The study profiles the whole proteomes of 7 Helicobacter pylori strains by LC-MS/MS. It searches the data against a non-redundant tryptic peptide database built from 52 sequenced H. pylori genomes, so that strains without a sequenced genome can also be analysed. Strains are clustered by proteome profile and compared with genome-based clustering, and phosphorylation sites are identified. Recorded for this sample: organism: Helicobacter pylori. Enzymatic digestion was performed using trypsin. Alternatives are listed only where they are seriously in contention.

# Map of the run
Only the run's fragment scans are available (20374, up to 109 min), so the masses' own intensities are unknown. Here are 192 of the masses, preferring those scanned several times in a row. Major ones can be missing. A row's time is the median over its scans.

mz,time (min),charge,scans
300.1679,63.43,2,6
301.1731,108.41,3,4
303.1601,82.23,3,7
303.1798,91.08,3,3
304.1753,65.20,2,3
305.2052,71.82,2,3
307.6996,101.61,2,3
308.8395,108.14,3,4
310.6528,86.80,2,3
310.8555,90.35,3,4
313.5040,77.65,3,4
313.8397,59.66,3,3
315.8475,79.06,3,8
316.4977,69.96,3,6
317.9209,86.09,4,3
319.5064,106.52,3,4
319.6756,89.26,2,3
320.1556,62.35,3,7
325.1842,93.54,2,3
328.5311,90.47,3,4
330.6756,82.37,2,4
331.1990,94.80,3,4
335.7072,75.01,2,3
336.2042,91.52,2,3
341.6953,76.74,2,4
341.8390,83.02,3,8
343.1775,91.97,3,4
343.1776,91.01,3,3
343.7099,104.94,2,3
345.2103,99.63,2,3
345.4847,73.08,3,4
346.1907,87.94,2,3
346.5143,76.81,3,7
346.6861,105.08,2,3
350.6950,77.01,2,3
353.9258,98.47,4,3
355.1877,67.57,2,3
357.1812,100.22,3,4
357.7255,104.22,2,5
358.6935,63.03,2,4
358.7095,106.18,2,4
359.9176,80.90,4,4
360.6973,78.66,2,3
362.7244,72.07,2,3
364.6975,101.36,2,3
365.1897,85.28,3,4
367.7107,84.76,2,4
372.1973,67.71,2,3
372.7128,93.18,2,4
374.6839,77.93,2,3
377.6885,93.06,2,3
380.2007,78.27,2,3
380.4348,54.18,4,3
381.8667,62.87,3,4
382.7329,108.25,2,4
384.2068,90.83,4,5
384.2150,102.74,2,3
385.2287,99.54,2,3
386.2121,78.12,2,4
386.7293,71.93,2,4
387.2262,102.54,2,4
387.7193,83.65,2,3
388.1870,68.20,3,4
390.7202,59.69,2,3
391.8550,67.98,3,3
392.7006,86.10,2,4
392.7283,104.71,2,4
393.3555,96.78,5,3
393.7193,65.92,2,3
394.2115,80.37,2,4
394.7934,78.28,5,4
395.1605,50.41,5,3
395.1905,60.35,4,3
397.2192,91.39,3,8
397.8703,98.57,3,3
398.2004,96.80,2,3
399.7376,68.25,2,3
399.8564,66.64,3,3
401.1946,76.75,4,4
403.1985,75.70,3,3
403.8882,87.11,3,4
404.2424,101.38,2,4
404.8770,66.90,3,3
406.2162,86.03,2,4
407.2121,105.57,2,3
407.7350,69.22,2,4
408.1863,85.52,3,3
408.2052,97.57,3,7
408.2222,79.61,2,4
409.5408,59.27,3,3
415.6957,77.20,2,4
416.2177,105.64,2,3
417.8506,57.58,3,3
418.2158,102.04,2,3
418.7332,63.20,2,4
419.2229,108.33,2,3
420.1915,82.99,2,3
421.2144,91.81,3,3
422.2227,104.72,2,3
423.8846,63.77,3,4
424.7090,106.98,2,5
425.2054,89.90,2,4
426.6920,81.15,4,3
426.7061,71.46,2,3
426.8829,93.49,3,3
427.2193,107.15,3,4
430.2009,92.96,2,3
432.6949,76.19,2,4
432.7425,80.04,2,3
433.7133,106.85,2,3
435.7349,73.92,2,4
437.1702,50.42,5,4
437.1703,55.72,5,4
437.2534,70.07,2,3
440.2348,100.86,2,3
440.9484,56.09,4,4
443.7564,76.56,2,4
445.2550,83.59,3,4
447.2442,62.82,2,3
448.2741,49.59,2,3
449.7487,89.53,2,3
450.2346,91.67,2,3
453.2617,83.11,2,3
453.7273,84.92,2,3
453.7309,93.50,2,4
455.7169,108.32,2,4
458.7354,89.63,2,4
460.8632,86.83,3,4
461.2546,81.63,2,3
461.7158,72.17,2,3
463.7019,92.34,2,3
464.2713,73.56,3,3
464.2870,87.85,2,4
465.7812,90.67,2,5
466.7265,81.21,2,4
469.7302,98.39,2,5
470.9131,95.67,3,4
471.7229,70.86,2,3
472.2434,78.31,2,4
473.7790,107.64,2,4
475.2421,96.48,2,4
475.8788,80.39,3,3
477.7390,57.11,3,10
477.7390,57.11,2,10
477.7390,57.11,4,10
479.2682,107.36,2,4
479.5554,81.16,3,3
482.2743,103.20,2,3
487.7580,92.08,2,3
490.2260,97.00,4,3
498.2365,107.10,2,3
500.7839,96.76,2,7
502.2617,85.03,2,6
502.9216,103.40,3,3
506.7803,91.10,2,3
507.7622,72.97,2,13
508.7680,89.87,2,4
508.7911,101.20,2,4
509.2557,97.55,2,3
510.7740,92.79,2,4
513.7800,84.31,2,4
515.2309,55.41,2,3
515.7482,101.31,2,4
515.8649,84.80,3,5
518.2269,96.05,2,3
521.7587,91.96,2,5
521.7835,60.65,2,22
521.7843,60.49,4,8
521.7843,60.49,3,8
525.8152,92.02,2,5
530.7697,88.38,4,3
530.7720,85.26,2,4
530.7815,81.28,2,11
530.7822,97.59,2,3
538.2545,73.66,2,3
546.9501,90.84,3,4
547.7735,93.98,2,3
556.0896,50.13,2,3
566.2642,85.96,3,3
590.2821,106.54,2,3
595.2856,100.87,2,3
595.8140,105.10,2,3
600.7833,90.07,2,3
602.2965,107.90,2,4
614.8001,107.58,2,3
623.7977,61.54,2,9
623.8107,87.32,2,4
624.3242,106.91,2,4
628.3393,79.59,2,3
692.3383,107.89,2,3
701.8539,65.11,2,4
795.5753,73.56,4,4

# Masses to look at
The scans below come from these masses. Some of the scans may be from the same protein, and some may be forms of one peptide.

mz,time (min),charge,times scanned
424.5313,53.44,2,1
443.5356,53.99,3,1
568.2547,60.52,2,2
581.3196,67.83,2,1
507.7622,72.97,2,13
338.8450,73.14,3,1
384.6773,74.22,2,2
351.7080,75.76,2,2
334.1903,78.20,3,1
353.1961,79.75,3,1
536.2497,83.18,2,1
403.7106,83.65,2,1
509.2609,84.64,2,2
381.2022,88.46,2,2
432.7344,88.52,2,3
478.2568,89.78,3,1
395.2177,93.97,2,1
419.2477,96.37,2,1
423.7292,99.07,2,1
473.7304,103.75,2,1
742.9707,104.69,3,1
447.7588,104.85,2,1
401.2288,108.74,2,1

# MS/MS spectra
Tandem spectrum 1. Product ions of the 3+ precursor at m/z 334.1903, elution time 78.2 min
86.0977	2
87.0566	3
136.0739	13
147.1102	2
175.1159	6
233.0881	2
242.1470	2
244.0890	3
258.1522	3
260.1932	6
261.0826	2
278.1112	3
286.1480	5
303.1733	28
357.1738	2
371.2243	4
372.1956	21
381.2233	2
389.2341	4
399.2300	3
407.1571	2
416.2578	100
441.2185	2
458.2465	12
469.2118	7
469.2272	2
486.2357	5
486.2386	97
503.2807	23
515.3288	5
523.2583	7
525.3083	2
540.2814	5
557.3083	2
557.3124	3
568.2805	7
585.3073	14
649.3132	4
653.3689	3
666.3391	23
Assignments: imm(L/I) = 86.0977; y1+ = 175.1159; LQ internal = 242.1470; b2+ = 258.1522; y2-NH3+ = 286.1480; y2+ = 303.1733; b3+ = 372.1956; y3-NH3+ = 399.2300; y3+ = 416.2578; a4+ = 458.2465; b4-NH3+ = 469.2118; b4+ = 486.2386; y4+ = 515.3288; a5+ = 557.3124; b5-NH3+ = 568.2805; b5+ = 585.3073
Possible peptides:
#1 RTNNVLQR: 99%
Protein: Lipoprotein (F7218_02860, A0A7K1NZE9)

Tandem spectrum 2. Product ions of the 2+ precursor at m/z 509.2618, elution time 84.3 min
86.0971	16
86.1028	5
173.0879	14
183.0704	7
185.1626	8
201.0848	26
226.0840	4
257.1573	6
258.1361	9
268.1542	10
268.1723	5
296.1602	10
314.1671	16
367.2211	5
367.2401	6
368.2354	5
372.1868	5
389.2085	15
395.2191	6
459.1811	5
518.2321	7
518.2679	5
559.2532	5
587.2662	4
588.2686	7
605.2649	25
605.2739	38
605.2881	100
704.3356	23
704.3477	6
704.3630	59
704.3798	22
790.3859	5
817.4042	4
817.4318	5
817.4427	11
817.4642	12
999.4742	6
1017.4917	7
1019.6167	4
Assignments: imm(L/I) = 86.0971; a2+ = 173.0879; b2+ = 201.0848; y2-H2O+ = 257.1573; b3-H2O+ = 296.1602; b3+ = 314.1671; y3-NH3+ = 372.1868; y3+ = 389.2085; b4-H2O+ = 395.2191; SENQ internal = 459.1811; y5-H2O+ = 587.2662; y5-NH3+ = 588.2686; y5+ = 605.2881; y6+ = 704.3630; y7+ = 817.4427
Possible peptides:
#1 EAIVSENQK: 98%
Protein: Translational regulator CsrA (csrA, O25983)

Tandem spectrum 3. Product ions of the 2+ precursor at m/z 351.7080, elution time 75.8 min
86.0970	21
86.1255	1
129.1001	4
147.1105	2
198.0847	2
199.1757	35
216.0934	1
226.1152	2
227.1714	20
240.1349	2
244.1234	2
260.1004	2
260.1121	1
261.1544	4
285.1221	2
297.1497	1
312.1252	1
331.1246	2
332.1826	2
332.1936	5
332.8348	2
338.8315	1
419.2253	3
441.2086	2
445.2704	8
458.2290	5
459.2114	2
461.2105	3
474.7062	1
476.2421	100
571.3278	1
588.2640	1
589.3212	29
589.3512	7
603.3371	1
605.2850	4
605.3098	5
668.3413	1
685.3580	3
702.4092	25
Assignments: imm(L/I) = 86.0970; y1-H2O+ = 129.1001; y1+ = 147.1105; a2+ = 199.1757; b2+ = 227.1714; y2-NH3+ = 244.1234; y2+ = 261.1544; y3+ = 332.1936; y4+ = 419.2253; y5-H2O+ = 458.2290; y5-NH3+ = 459.2114; y5+ = 476.2421; y6-H2O+ = 571.3278; y6+ = 589.3212; precursor+ = 702.4092
Possible peptides:
#1 LLGSANK: 99%
Protein: Fructose-bisphosphate aldolase (fba, P56109)

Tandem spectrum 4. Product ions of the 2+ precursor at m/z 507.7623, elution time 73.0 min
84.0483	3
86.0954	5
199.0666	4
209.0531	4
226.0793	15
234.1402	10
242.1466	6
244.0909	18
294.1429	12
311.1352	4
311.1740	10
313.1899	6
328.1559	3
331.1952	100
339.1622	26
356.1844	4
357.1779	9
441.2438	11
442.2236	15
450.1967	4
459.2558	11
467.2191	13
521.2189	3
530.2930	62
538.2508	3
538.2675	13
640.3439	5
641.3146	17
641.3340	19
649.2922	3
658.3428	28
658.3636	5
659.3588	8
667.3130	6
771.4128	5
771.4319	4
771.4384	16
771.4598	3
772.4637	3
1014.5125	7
Assignments: imm(L/I) = 86.0954; b2-H2O+ = 226.0793; y2+ = 234.1402; LQ internal = 242.1466; b2+ = 244.0909; y3-H2O+ = 313.1899; y3+ = 331.1952; b3-H2O+ = 339.1622; b3+ = 357.1779; y4-H2O+ = 441.2438; y4-NH3+ = 442.2236; y4+ = 459.2558; b4-H2O+ = 467.2191; y5+ = 530.2930; b5-H2O+ = 538.2675; y6-H2O+ = 640.3439; y6-NH3+ = 641.3340; y6+ = 658.3428; b6-NH3+ = 667.3130; y7+ = 771.4384; precursor+ = 1014.5125
Possible peptides:
#1 ENLQAQPSK: 99%
Protein: Single-stranded DNA-binding protein (ssb, O25841)

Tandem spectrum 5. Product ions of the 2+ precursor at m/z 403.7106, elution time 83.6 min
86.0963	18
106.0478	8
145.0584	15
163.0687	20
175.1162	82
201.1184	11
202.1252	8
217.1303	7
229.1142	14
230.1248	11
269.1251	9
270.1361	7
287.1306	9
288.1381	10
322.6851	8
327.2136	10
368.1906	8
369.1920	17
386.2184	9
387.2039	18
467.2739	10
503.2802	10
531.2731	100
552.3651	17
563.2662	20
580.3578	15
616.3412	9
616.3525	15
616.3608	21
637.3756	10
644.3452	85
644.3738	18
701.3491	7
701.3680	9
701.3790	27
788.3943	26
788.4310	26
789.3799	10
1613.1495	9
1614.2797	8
Assignments: imm(L/I) = 86.0963; y1+ = 106.0478; y2-H2O+ = 145.0584; y2+ = 163.0687; b4-NH3++ = 229.1142; b6++ = 322.6851; b3+ = 327.2136; b5-CH4SO+ = 467.2739; b5+ = 531.2731; b6-CH4SO+ = 580.3578; a6+ = 616.3608; b7-CH4SO+ = 637.3756; b6+ = 644.3452; b7+ = 701.3790
Possible peptides:
#1 RVAM[Oxidation]GLGS: 95%
Protein: ATP F0F1 synthase subunit B (EC574_07580, A0A2T6USM6)

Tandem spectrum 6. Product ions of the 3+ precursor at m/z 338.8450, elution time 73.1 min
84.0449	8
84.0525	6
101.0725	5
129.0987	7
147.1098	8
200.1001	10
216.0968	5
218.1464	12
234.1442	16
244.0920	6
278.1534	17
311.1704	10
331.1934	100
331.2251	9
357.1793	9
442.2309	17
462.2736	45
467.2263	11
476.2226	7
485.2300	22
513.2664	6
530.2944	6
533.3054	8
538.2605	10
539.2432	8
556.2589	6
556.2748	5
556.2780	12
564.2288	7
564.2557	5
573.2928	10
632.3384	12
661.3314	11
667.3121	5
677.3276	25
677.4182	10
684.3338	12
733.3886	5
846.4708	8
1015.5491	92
The same neutral mass as scan 4, in a different charge state and at about the same time. Shared peaks include that scan's b2+, b3+, y2+, y3+ and y5+.
Assignments: imm(E-H2O) = 84.0449; a2+ = 216.0968; y2+ = 234.1442; b2+ = 244.0920; y3+ = 331.1934; b3+ = 357.1793; y4-NH3+ = 442.2309; b4-H2O+ = 467.2263; b4+ = 485.2300; y5-NH3+ = 513.2664; y5+ = 530.2944; b5-H2O+ = 538.2605; b5-NH3+ = 539.2432; b5+ = 556.2748; b6-NH3+ = 667.3121; b6+ = 684.3338
Possible peptides:
#1 ENLQAQPSK: 99%
Protein: Single-stranded DNA-binding protein (ssb, O25841)

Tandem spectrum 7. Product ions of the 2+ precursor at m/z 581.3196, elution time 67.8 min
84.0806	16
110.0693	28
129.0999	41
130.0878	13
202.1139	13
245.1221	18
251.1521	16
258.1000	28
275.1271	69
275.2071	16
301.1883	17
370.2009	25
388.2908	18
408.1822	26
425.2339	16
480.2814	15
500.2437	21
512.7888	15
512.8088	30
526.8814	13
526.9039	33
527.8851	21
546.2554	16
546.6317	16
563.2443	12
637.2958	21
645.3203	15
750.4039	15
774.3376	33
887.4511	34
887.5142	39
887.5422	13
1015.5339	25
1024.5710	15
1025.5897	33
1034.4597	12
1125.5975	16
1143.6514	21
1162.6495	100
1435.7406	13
Assignments: imm(K-NH3) = 84.0806; imm(H) = 110.0693; y1-NH3+ = 130.0878; b2+ = 275.1271; y2+ = 275.2071; b3-H2O+ = 370.2009; y3+ = 388.2908; y8++ = 512.7888; b5+ = 645.3203; b6+ = 774.3376; b7+ = 887.4511; y7+ = 887.5142; b8+ = 1015.5339; y8+ = 1024.5710
Possible peptides:
#1 HHLEQELKK: 99%
Protein: PDZ domain-containing protein (F7218_02155, A0A7K1NZ75)

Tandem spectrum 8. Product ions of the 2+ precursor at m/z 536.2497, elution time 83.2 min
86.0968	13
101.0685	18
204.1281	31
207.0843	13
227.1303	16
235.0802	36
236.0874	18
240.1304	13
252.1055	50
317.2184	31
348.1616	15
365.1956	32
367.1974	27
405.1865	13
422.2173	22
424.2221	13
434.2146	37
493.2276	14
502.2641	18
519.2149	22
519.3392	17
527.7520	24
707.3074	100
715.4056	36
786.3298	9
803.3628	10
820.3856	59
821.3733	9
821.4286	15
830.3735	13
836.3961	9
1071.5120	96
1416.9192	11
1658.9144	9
Assignments: imm(L/I) = 86.0968; b2-NH3+ = 235.0802; b2+ = 252.1055; b3-NH3+ = 348.1616; b3+ = 365.1956; b4-NH3+ = 405.1865; b4+ = 422.2173; y3+ = 434.2146; y6+ = 707.3074; y7-NH3+ = 803.3628; y7+ = 820.3856
Possible peptides:
#1 NHIGTDC[Carbamidomethyl]VR: 98%
Protein: Succinyldiaminopimelate transaminase (F7218_07455, A0A7K1P1V2)

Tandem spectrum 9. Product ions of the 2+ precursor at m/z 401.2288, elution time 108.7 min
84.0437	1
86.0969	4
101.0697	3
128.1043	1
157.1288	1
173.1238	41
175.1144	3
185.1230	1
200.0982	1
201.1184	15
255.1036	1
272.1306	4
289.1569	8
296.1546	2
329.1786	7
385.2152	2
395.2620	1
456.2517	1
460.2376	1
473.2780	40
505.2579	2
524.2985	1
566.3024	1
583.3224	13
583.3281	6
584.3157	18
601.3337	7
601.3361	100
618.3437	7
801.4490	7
Assignments: imm(Q-NH3) = 84.0437; imm(L/I) = 86.0969; imm(Q) = 101.0697; y2-NH3+ = 272.1306; y2+ = 289.1569; b3+ = 329.1786; y3-NH3+ = 385.2152; y4-NH3+ = 456.2517; y4+ = 473.2780; y5-NH3+ = 584.3157; y5+ = 601.3361
Possible peptides:
#1 SIQALNR: 95%
Protein: Ribosome-recycling factor (frr, P56398)

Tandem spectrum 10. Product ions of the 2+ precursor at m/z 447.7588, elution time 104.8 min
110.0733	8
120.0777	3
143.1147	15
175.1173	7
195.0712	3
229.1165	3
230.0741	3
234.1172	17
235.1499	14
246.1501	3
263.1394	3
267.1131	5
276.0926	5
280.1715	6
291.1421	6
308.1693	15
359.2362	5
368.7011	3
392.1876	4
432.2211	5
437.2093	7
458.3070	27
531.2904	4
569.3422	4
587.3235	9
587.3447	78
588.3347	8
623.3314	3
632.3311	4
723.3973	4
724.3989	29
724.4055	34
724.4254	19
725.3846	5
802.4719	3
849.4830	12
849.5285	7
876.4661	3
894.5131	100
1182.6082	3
Assignments: a1+ = 143.1147; y1+ = 175.1173; y2+ = 246.1501; a2+ = 280.1715; b2+ = 308.1693; y3+ = 359.2362; b3+ = 437.2093; y4+ = 458.3070; y5-H2O+ = 569.3422; y5+ = 587.3447; y6+ = 724.4055; precursor+ = 894.5131
Possible peptides:
#1 [Carbamidomethyl]-LHEVLAR: 75%
#2 LH[Carbamidomethyl]EVLAR: 5%
The doubt is over which residue is modified.
Protein: Protein GrpE (grpE, A0AAE7DTC8), if the peptide is right

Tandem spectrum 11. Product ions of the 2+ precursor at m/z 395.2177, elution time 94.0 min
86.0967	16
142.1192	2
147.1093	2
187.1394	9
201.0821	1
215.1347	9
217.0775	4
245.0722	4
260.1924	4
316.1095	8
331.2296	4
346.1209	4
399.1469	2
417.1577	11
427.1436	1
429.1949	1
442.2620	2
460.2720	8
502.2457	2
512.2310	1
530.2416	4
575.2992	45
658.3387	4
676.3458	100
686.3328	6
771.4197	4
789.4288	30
Assignments: imm(L/I) = 86.0967; y1+ = 147.1093; b2+ = 215.1347; DE internal = 245.0722; y2+ = 260.1924; DEA internal = 316.1095; y3+ = 331.2296; TDE internal = 346.1209; TDEA internal = 417.1577; DEAI internal = 429.1949; y4-H2O+ = 442.2620; y4+ = 460.2720; a5+ = 502.2457; b5-H2O+ = 512.2310; b5+ = 530.2416; y5+ = 575.2992; y6-H2O+ = 658.3387; y6+ = 676.3458; precursor+ = 789.4288
Possible peptides:
#1 ITDEAIK: 99%
Protein: Ribosome-recycling factor (frr, P56398)

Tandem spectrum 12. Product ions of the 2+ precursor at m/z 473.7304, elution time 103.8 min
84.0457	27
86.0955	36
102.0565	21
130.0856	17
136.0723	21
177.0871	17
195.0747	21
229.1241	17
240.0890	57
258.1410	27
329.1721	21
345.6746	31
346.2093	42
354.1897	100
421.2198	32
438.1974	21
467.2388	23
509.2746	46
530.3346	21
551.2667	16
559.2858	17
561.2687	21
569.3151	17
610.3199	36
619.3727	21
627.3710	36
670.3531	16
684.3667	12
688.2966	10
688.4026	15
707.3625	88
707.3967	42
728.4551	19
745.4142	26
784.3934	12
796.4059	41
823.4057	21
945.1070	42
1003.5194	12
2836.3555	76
Assignments: a1+ = 84.0457; y1-NH3+ = 130.0856; y2-NH3+ = 258.1410; y6-NH3++ = 345.6746; y3+ = 346.2093; y6++ = 354.1897; b4+ = 438.1974; y4+ = 509.2746; PTYAQ internal = 561.2687; y5+ = 610.3199; y6+ = 707.3625
Possible peptides:
#1 [Gln->pyro-Glu]-QQPTYAQK: 98%
Protein: GTPase Obg (obg, A0AB36S1U2)

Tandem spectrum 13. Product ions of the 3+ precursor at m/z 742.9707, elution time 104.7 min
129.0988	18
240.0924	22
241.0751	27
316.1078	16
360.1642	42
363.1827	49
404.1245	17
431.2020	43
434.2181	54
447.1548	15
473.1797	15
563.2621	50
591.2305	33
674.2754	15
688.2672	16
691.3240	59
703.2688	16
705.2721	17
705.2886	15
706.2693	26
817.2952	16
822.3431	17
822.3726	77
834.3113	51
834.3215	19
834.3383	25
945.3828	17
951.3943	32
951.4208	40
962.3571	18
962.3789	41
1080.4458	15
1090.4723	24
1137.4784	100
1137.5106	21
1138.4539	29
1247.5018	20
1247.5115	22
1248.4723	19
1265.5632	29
Assignments: b3+ = 360.1642; y3+ = 363.1827; C[Carbamidomethyl]NE internal = 404.1245; b4+ = 431.2020; y4+ = 434.2181; GEEM internal = 447.1548; b8-NH3++ = 473.1797; y5+ = 563.2621; b5+ = 591.2305; b6-NH3+ = 688.2672; y6+ = 691.3240; b12++ = 703.2688; b6+ = 705.2886; b7-NH3+ = 817.2952; y7+ = 822.3726; b7+ = 834.3215; y8+ = 951.4208; b8+ = 962.3789; y9+ = 1080.4458; y10+ = 1137.4784; y11-H2O+ = 1247.5115
Possible peptides:
#1 KAC[Carbamidomethyl]AC[Carbamidomethyl]NEQQGEEMQEASEK: 99%
Protein: Protein GrpE (grpE, A0AAE7DTC8)

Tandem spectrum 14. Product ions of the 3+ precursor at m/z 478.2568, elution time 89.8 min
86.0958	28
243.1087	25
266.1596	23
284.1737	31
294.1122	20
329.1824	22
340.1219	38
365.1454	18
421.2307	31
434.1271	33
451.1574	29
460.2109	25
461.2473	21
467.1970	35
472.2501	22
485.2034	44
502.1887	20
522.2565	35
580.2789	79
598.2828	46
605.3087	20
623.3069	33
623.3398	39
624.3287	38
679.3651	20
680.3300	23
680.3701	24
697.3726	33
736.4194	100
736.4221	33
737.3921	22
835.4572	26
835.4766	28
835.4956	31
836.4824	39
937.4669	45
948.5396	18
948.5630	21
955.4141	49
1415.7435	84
Assignments: imm(L/I) = 86.0958; b2+ = 243.1087; y2-H2O+ = 266.1596; y2+ = 284.1737; b3-NH3+ = 340.1219; y3+ = 421.2307; b4-H2O+ = 467.1970; precursor-H2O+++ = 472.2501; b4+ = 485.2034; b5-H2O+ = 580.2789; b5+ = 598.2828; y5-H2O+ = 605.3087; b6-H2O+ = 679.3651; b6-NH3+ = 680.3300; b6+ = 697.3726; y6+ = 736.4194; y7+ = 835.4766; y8+ = 948.5630
Possible peptides:
#1 QNNQIVITTHHK: 99%
Protein: Endonuclease MutS2 (mutS2, Q9ZLL4)

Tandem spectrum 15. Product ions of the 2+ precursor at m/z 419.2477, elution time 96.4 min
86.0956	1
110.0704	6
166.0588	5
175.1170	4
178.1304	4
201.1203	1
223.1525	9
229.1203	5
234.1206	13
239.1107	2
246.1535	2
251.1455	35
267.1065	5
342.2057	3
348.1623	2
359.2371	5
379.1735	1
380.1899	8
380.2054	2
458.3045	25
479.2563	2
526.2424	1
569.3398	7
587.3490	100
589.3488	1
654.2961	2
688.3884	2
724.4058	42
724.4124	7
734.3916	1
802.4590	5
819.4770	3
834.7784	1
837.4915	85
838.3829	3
Assignments: imm(L/I) = 86.0956; imm(H) = 110.0704; y1+ = 175.1170; a2+ = 223.1525; HE-CO internal = 239.1107; y2+ = 246.1535; b2+ = 251.1455; HE internal = 267.1065; y3+ = 359.2371; b3+ = 380.1899; y4+ = 458.3045; b4+ = 479.2563; y5-H2O+ = 569.3398; y5+ = 587.3490; y6+ = 724.4058; precursor+ = 837.4915
Possible peptides:
#1 LHEVLAR: 99%
Protein: Protein GrpE (grpE, A0AAE7DTC8)

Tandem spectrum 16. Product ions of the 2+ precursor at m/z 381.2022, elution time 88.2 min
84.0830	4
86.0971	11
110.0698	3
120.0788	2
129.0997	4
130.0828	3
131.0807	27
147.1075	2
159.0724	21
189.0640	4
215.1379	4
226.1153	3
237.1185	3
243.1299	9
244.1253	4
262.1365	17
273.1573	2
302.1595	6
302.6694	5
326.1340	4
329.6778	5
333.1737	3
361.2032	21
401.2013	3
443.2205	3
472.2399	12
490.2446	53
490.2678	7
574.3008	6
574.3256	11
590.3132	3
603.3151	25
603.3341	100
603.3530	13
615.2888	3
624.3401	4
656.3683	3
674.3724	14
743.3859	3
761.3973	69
Assignments: imm(L/I) = 86.0971; y1-H2O+ = 129.0997; y1-NH3+ = 130.0828; a2+ = 131.0807; b2+ = 159.0724; LE-CO internal = 215.1379; y4-NH3++ = 237.1185; LE internal = 243.1299; y2-H2O+ = 244.1253; y2+ = 262.1365; y3+ = 361.2032; b4+ = 401.2013; y4-H2O+ = 472.2399; y4+ = 490.2446; y5+ = 603.3341; b6+ = 615.2888; y6+ = 674.3724; precursor+ = 761.3973
Possible peptides:
#1 SALEVDK: 50%
#2 SAIEVDK: 50%
Leucine and isoleucine cannot be told apart here.
Protein: Protein GrpE (grpE, A0AAE7DTC8)

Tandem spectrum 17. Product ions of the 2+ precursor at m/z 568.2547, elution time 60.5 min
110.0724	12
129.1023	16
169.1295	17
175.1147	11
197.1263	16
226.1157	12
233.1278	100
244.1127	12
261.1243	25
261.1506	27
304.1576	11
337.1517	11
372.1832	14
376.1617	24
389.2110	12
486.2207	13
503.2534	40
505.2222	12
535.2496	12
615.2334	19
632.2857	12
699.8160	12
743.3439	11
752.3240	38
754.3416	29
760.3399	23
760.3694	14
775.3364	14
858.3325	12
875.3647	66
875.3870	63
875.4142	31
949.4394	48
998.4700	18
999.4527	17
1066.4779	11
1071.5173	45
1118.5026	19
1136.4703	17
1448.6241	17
Assignments: y1-H2O+ = 129.1023; b2-CH4SO+ = 197.1263; a2+ = 233.1278; b2+ = 261.1243; y2+ = 261.1506; y3-NH3+ = 372.1832; y3+ = 389.2110; y8-NH3++ = 486.2207; y4+ = 503.2534; b5-H2O+ = 615.2334; y5+ = 632.2857; y6-NH3+ = 743.3439; y6+ = 760.3694; b7-NH3+ = 858.3325; b7+ = 875.3647; y7+ = 875.3870
Possible peptides:
#1 M[Oxidation]LDQENQNK: 99%
Protein: Sodium:calcium antiporter (AM496_07515, A0ABD4B3S0)

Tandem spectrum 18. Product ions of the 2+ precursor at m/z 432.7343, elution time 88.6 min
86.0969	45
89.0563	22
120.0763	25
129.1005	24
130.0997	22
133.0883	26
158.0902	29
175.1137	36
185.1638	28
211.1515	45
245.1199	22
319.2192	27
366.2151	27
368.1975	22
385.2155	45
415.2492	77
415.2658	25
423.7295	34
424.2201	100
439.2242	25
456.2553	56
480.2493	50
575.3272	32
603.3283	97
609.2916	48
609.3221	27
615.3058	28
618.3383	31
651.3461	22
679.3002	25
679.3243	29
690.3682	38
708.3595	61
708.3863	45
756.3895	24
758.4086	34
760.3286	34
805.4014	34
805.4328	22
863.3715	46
Assignments: y1-NH3+ = 158.0902; y1+ = 175.1137; y2-NH3+ = 245.1199; b3-NH3+ = 368.1975; b3+ = 385.2155; precursor-H2O++ = 423.7295; precursor-NH3++ = 424.2201; b4-NH3+ = 439.2242; b4+ = 456.2553; y4+ = 480.2493; a5+ = 575.3272; b5+ = 603.3283; y5+ = 609.2916; b6+ = 690.3682; y6+ = 708.3595
Possible peptides:
#1 RVEAFSR: 99%
Protein: PDZ domain-containing protein (F7218_02155, A0A7K1NZ75)

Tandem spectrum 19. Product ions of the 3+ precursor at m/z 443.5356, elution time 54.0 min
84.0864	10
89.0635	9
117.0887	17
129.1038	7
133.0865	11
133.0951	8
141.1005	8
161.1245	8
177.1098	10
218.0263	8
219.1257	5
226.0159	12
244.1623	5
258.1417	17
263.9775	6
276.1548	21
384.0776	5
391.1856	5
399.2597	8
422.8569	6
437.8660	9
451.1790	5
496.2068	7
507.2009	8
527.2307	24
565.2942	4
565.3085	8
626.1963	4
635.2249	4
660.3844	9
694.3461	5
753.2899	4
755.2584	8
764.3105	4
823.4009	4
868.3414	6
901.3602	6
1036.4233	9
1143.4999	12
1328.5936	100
Assignments: y1-H2O+ = 129.1038; b2-H2O++ = 141.1005; y2-H2O+ = 258.1417; y2+ = 276.1548; y3+ = 391.1856; precursor-NH3+++ = 437.8660; y7++ = 451.1790; y8-NH3++ = 507.2009; b8++ = 527.2307; b4+ = 565.3085; b5+ = 694.3461; y6+ = 764.3105; b6+ = 823.4009; y7+ = 901.3602; b8-NH3+ = 1036.4233; y9+ = 1143.4999
Possible peptides:
#1 [Carbamidomethyl]-KIEHEEDDEK: 75%
#2 K[Carbamidomethyl]IEHEEDDEK: 10%
The doubt is over which residue is modified.
Protein: Lipoprotein (F7218_02860, A0A7K1NZE9)

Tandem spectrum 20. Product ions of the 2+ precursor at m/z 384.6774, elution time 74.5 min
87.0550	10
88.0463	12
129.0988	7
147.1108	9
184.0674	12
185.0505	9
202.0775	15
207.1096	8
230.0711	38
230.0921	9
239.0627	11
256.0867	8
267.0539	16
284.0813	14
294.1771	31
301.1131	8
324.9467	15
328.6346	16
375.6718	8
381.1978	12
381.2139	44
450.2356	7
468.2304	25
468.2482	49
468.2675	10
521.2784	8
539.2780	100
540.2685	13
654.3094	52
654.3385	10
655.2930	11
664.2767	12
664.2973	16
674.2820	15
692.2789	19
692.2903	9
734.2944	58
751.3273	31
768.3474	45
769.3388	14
Assignments: a1+ = 87.0550; y1+ = 147.1108; y2+ = 294.1771; b3+ = 301.1131; precursor-H2O++ = 375.6718; y3+ = 381.2139; y4-H2O+ = 450.2356; y4+ = 468.2482; y5-H2O+ = 521.2784; y5+ = 539.2780; y6+ = 654.3094; precursor+ = 768.3474
Possible peptides:
#1 NDASSFK: 99%
Protein: Sodium:calcium antiporter (AM496_07515, A0ABD4B3S0)

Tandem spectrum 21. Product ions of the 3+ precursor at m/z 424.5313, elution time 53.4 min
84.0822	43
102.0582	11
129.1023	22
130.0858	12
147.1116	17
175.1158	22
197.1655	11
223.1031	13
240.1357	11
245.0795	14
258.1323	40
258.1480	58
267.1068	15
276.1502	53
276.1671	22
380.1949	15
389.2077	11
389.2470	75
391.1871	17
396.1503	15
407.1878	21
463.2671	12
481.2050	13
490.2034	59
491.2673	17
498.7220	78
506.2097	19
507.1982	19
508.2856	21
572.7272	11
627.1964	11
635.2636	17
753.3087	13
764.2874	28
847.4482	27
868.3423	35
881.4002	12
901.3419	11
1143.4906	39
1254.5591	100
Assignments: imm(K-NH3) = 84.0822; y1-H2O+ = 129.1023; y1-NH3+ = 130.0858; y1+ = 147.1116; y2-H2O+ = 258.1480; EH internal = 267.1068; y2+ = 276.1502; IEH internal = 380.1949; y3+ = 391.1871; EHE internal = 396.1503; b8-NH3++ = 490.2034; b4-NH3+ = 491.2673; b8++ = 498.7220; y4+ = 506.2097; y8-NH3++ = 507.1982; b4+ = 508.2856; y5+ = 635.2636; y6+ = 764.2874; b7+ = 881.4002; y7+ = 901.3419; y9+ = 1143.4906
Possible peptides:
#1 KIEHEEDDEK: 90%
Protein: Lipoprotein (F7218_02860, A0A7K1NZE9)

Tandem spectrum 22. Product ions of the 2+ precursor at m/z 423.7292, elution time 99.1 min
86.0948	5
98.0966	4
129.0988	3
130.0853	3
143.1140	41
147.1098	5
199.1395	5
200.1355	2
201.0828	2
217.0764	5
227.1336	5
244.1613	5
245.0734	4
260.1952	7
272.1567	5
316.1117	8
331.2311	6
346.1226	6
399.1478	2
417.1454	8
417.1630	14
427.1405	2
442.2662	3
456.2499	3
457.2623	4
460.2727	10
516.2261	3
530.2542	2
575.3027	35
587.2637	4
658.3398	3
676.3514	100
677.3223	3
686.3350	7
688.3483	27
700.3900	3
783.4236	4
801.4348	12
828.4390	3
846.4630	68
Relative to scan 11, the neutral mass is about 57.02 Da heavier. The peaks in common include scan 11's y1+, y2+, y3+, y4+, y5+ and y6+. Moved by the same mass: scan 11's b2+ to 272.1567, b5+ to 587.2637.
Assignments: imm(L/I) = 86.0948; y1-NH3+ = 130.0853; y1+ = 147.1098; a2+ = 244.1613; DE internal = 245.0734; y2+ = 260.1952; b2+ = 272.1567; DEA internal = 316.1117; y3+ = 331.2311; TDE internal = 346.1226; y4-H2O+ = 442.2662; y4+ = 460.2727; b4+ = 516.2261; y5+ = 575.3027; b5+ = 587.2637; y6-H2O+ = 658.3398; y6+ = 676.3514
Possible peptides:
#1 [Carbamidomethyl]-ITDEAIK: 80%
Protein: Ribosome-recycling factor (frr, P56398), if the peptide is right

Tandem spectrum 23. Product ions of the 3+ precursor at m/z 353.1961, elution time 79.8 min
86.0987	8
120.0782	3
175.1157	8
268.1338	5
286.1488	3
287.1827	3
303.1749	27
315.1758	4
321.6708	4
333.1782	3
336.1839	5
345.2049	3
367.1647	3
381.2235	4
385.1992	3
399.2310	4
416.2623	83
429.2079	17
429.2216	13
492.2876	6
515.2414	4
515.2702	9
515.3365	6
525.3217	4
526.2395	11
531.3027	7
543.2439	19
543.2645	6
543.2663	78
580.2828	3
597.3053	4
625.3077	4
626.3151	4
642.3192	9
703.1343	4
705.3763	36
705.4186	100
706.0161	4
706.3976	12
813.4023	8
Relative to scan 1, the neutral mass is about 57.02 Da heavier. The peaks in common include that scan's y1+, y2+, y3+ and y4+. Shifted by that mass: scan 1's b2+ to 315.1758, b3+ to 429.2216, b4+ to 543.2645, b5+ to 642.3192.
Assignments: imm(L/I) = 86.0987; y1+ = 175.1157; y2-NH3+ = 286.1488; a2+ = 287.1827; y2+ = 303.1749; b2+ = 315.1758; b5++ = 321.6708; y3-NH3+ = 399.2310; y3+ = 416.2623; TNNV internal = 429.2079; b3+ = 429.2216; a4+ = 515.2702; y4+ = 515.3365; b4-NH3+ = 526.2395; b4+ = 543.2645; b5-NH3+ = 625.3077; b5+ = 642.3192
Possible peptides:
#1 [Carbamidomethyl]-RTNNVLQR: 60%
Protein: Lipoprotein (F7218_02860, A0A7K1NZE9), if the peptide is right

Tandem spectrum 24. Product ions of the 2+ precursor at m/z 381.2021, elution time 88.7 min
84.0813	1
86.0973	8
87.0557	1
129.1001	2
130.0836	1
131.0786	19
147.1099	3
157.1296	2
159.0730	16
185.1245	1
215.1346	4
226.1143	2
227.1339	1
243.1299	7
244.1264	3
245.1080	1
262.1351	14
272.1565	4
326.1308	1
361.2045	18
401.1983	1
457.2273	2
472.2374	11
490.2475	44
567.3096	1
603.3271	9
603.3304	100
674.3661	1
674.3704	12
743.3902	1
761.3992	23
Assignments: imm(K-NH3) = 84.0813; imm(L/I) = 86.0973; y1-H2O+ = 129.1001; y1-NH3+ = 130.0836; a2+ = 131.0786; y1+ = 147.1099; b2+ = 159.0730; AL internal = 185.1245; LE-CO internal = 215.1346; LE internal = 243.1299; y2-H2O+ = 244.1264; y2-NH3+ = 245.1080; y2+ = 262.1351; b3+ = 272.1565; y3+ = 361.2045; b4+ = 401.1983; LEVD internal = 457.2273; y4-H2O+ = 472.2374; y4+ = 490.2475; y5+ = 603.3304; y6+ = 674.3704; precursor+ = 761.3992
Possible peptides:
#1 SALEVDK: 50%
#2 SAIEVDK: 50%
Leucine and isoleucine cannot be told apart here.
Protein: Protein GrpE (grpE, A0AAE7DTC8)

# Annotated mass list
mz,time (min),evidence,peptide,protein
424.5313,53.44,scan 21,KIEHEEDDEK,Lipoprotein (A0A7K1NZE9)
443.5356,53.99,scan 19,[Carbamidomethyl]-KIEHEEDDEK (site uncertain),Lipoprotein (A0A7K1NZE9)
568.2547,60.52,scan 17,M[Oxidation]LDQENQNK,Sodium:calcium antiporter (A0ABD4B3S0)
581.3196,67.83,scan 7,HHLEQELKK,PDZ domain-containing protein (A0A7K1NZ75)
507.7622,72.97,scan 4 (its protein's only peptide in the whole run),ENLQAQPSK,ssb (rests on one peptide)
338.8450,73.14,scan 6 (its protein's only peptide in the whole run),ENLQAQPSK,ssb (rests on one peptide)
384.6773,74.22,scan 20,NDASSFK,Sodium:calcium antiporter (A0ABD4B3S0)
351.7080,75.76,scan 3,LLGSANK,fba
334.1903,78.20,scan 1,RTNNVLQR,Lipoprotein (A0A7K1NZE9)
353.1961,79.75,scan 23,[Carbamidomethyl]-RTNNVLQR (uncertain),"Lipoprotein (A0A7K1NZE9), if the peptide is right"
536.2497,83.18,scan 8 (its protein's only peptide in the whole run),NHIGTDC[Carbamidomethyl]VR,Succinyldiaminopimelate transaminase (A0A7K1P1V2) (rests on one peptide)
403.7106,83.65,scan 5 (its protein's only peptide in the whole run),RVAM[Oxidation]GLGS,ATP F0F1 synthase subunit B (A0A2T6USM6) (rests on one peptide)
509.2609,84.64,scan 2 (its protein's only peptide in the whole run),EAIVSENQK,csrA (rests on one peptide)
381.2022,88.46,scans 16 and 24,SALEVDK (I or L uncertain),grpE
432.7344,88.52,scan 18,RVEAFSR,PDZ domain-containing protein (A0A7K1NZ75)
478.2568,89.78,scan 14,QNNQIVITTHHK,mutS2
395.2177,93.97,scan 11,ITDEAIK,frr
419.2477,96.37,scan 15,LHEVLAR,grpE
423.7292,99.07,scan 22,[Carbamidomethyl]-ITDEAIK (uncertain),"frr, if the peptide is right"
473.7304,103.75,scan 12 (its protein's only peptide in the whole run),[Gln->pyro-Glu]-QQPTYAQK,obg (rests on one peptide)
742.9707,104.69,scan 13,KAC[Carbamidomethyl]AC[Carbamidomethyl]NEQQGEEMQEASEK,grpE
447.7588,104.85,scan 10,[Carbamidomethyl]-LHEVLAR (uncertain),"grpE, if the peptide is right"
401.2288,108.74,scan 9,SIQALNR,frr

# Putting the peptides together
- Scans 1, 19 and 21: 2 peptides of Lipoprotein (F7218_02860, A0A7K1NZE9). These scans cover residues 53-62 and 91-98 of its 114 residues. Scan 23 may belong here too.
- Scans 7 and 18: 2 peptides of PDZ domain-containing protein (F7218_02155, A0A7K1NZ75). These scans cover residues 48-54 and 392-400 of its 459 residues.
- Scans 9 and 11: 2 peptides of Ribosome-recycling factor (frr, P56398). These scans cover residues 16-22 and 163-169 of its 185 residues. Scan 22 may belong here too.
- Scans 13, 15, 16 and 24: 3 peptides of Protein GrpE (grpE, A0AAE7DTC8). These scans cover residues 22-40, 105-111 and 126-132 of its 191 residues. Scan 10 may belong here too.
- Scans 17 and 20: 2 peptides of Sodium:calcium antiporter (AM496_07515, A0ABD4B3S0). These scans cover residues 137-143 and 257-265 of its 268 residues.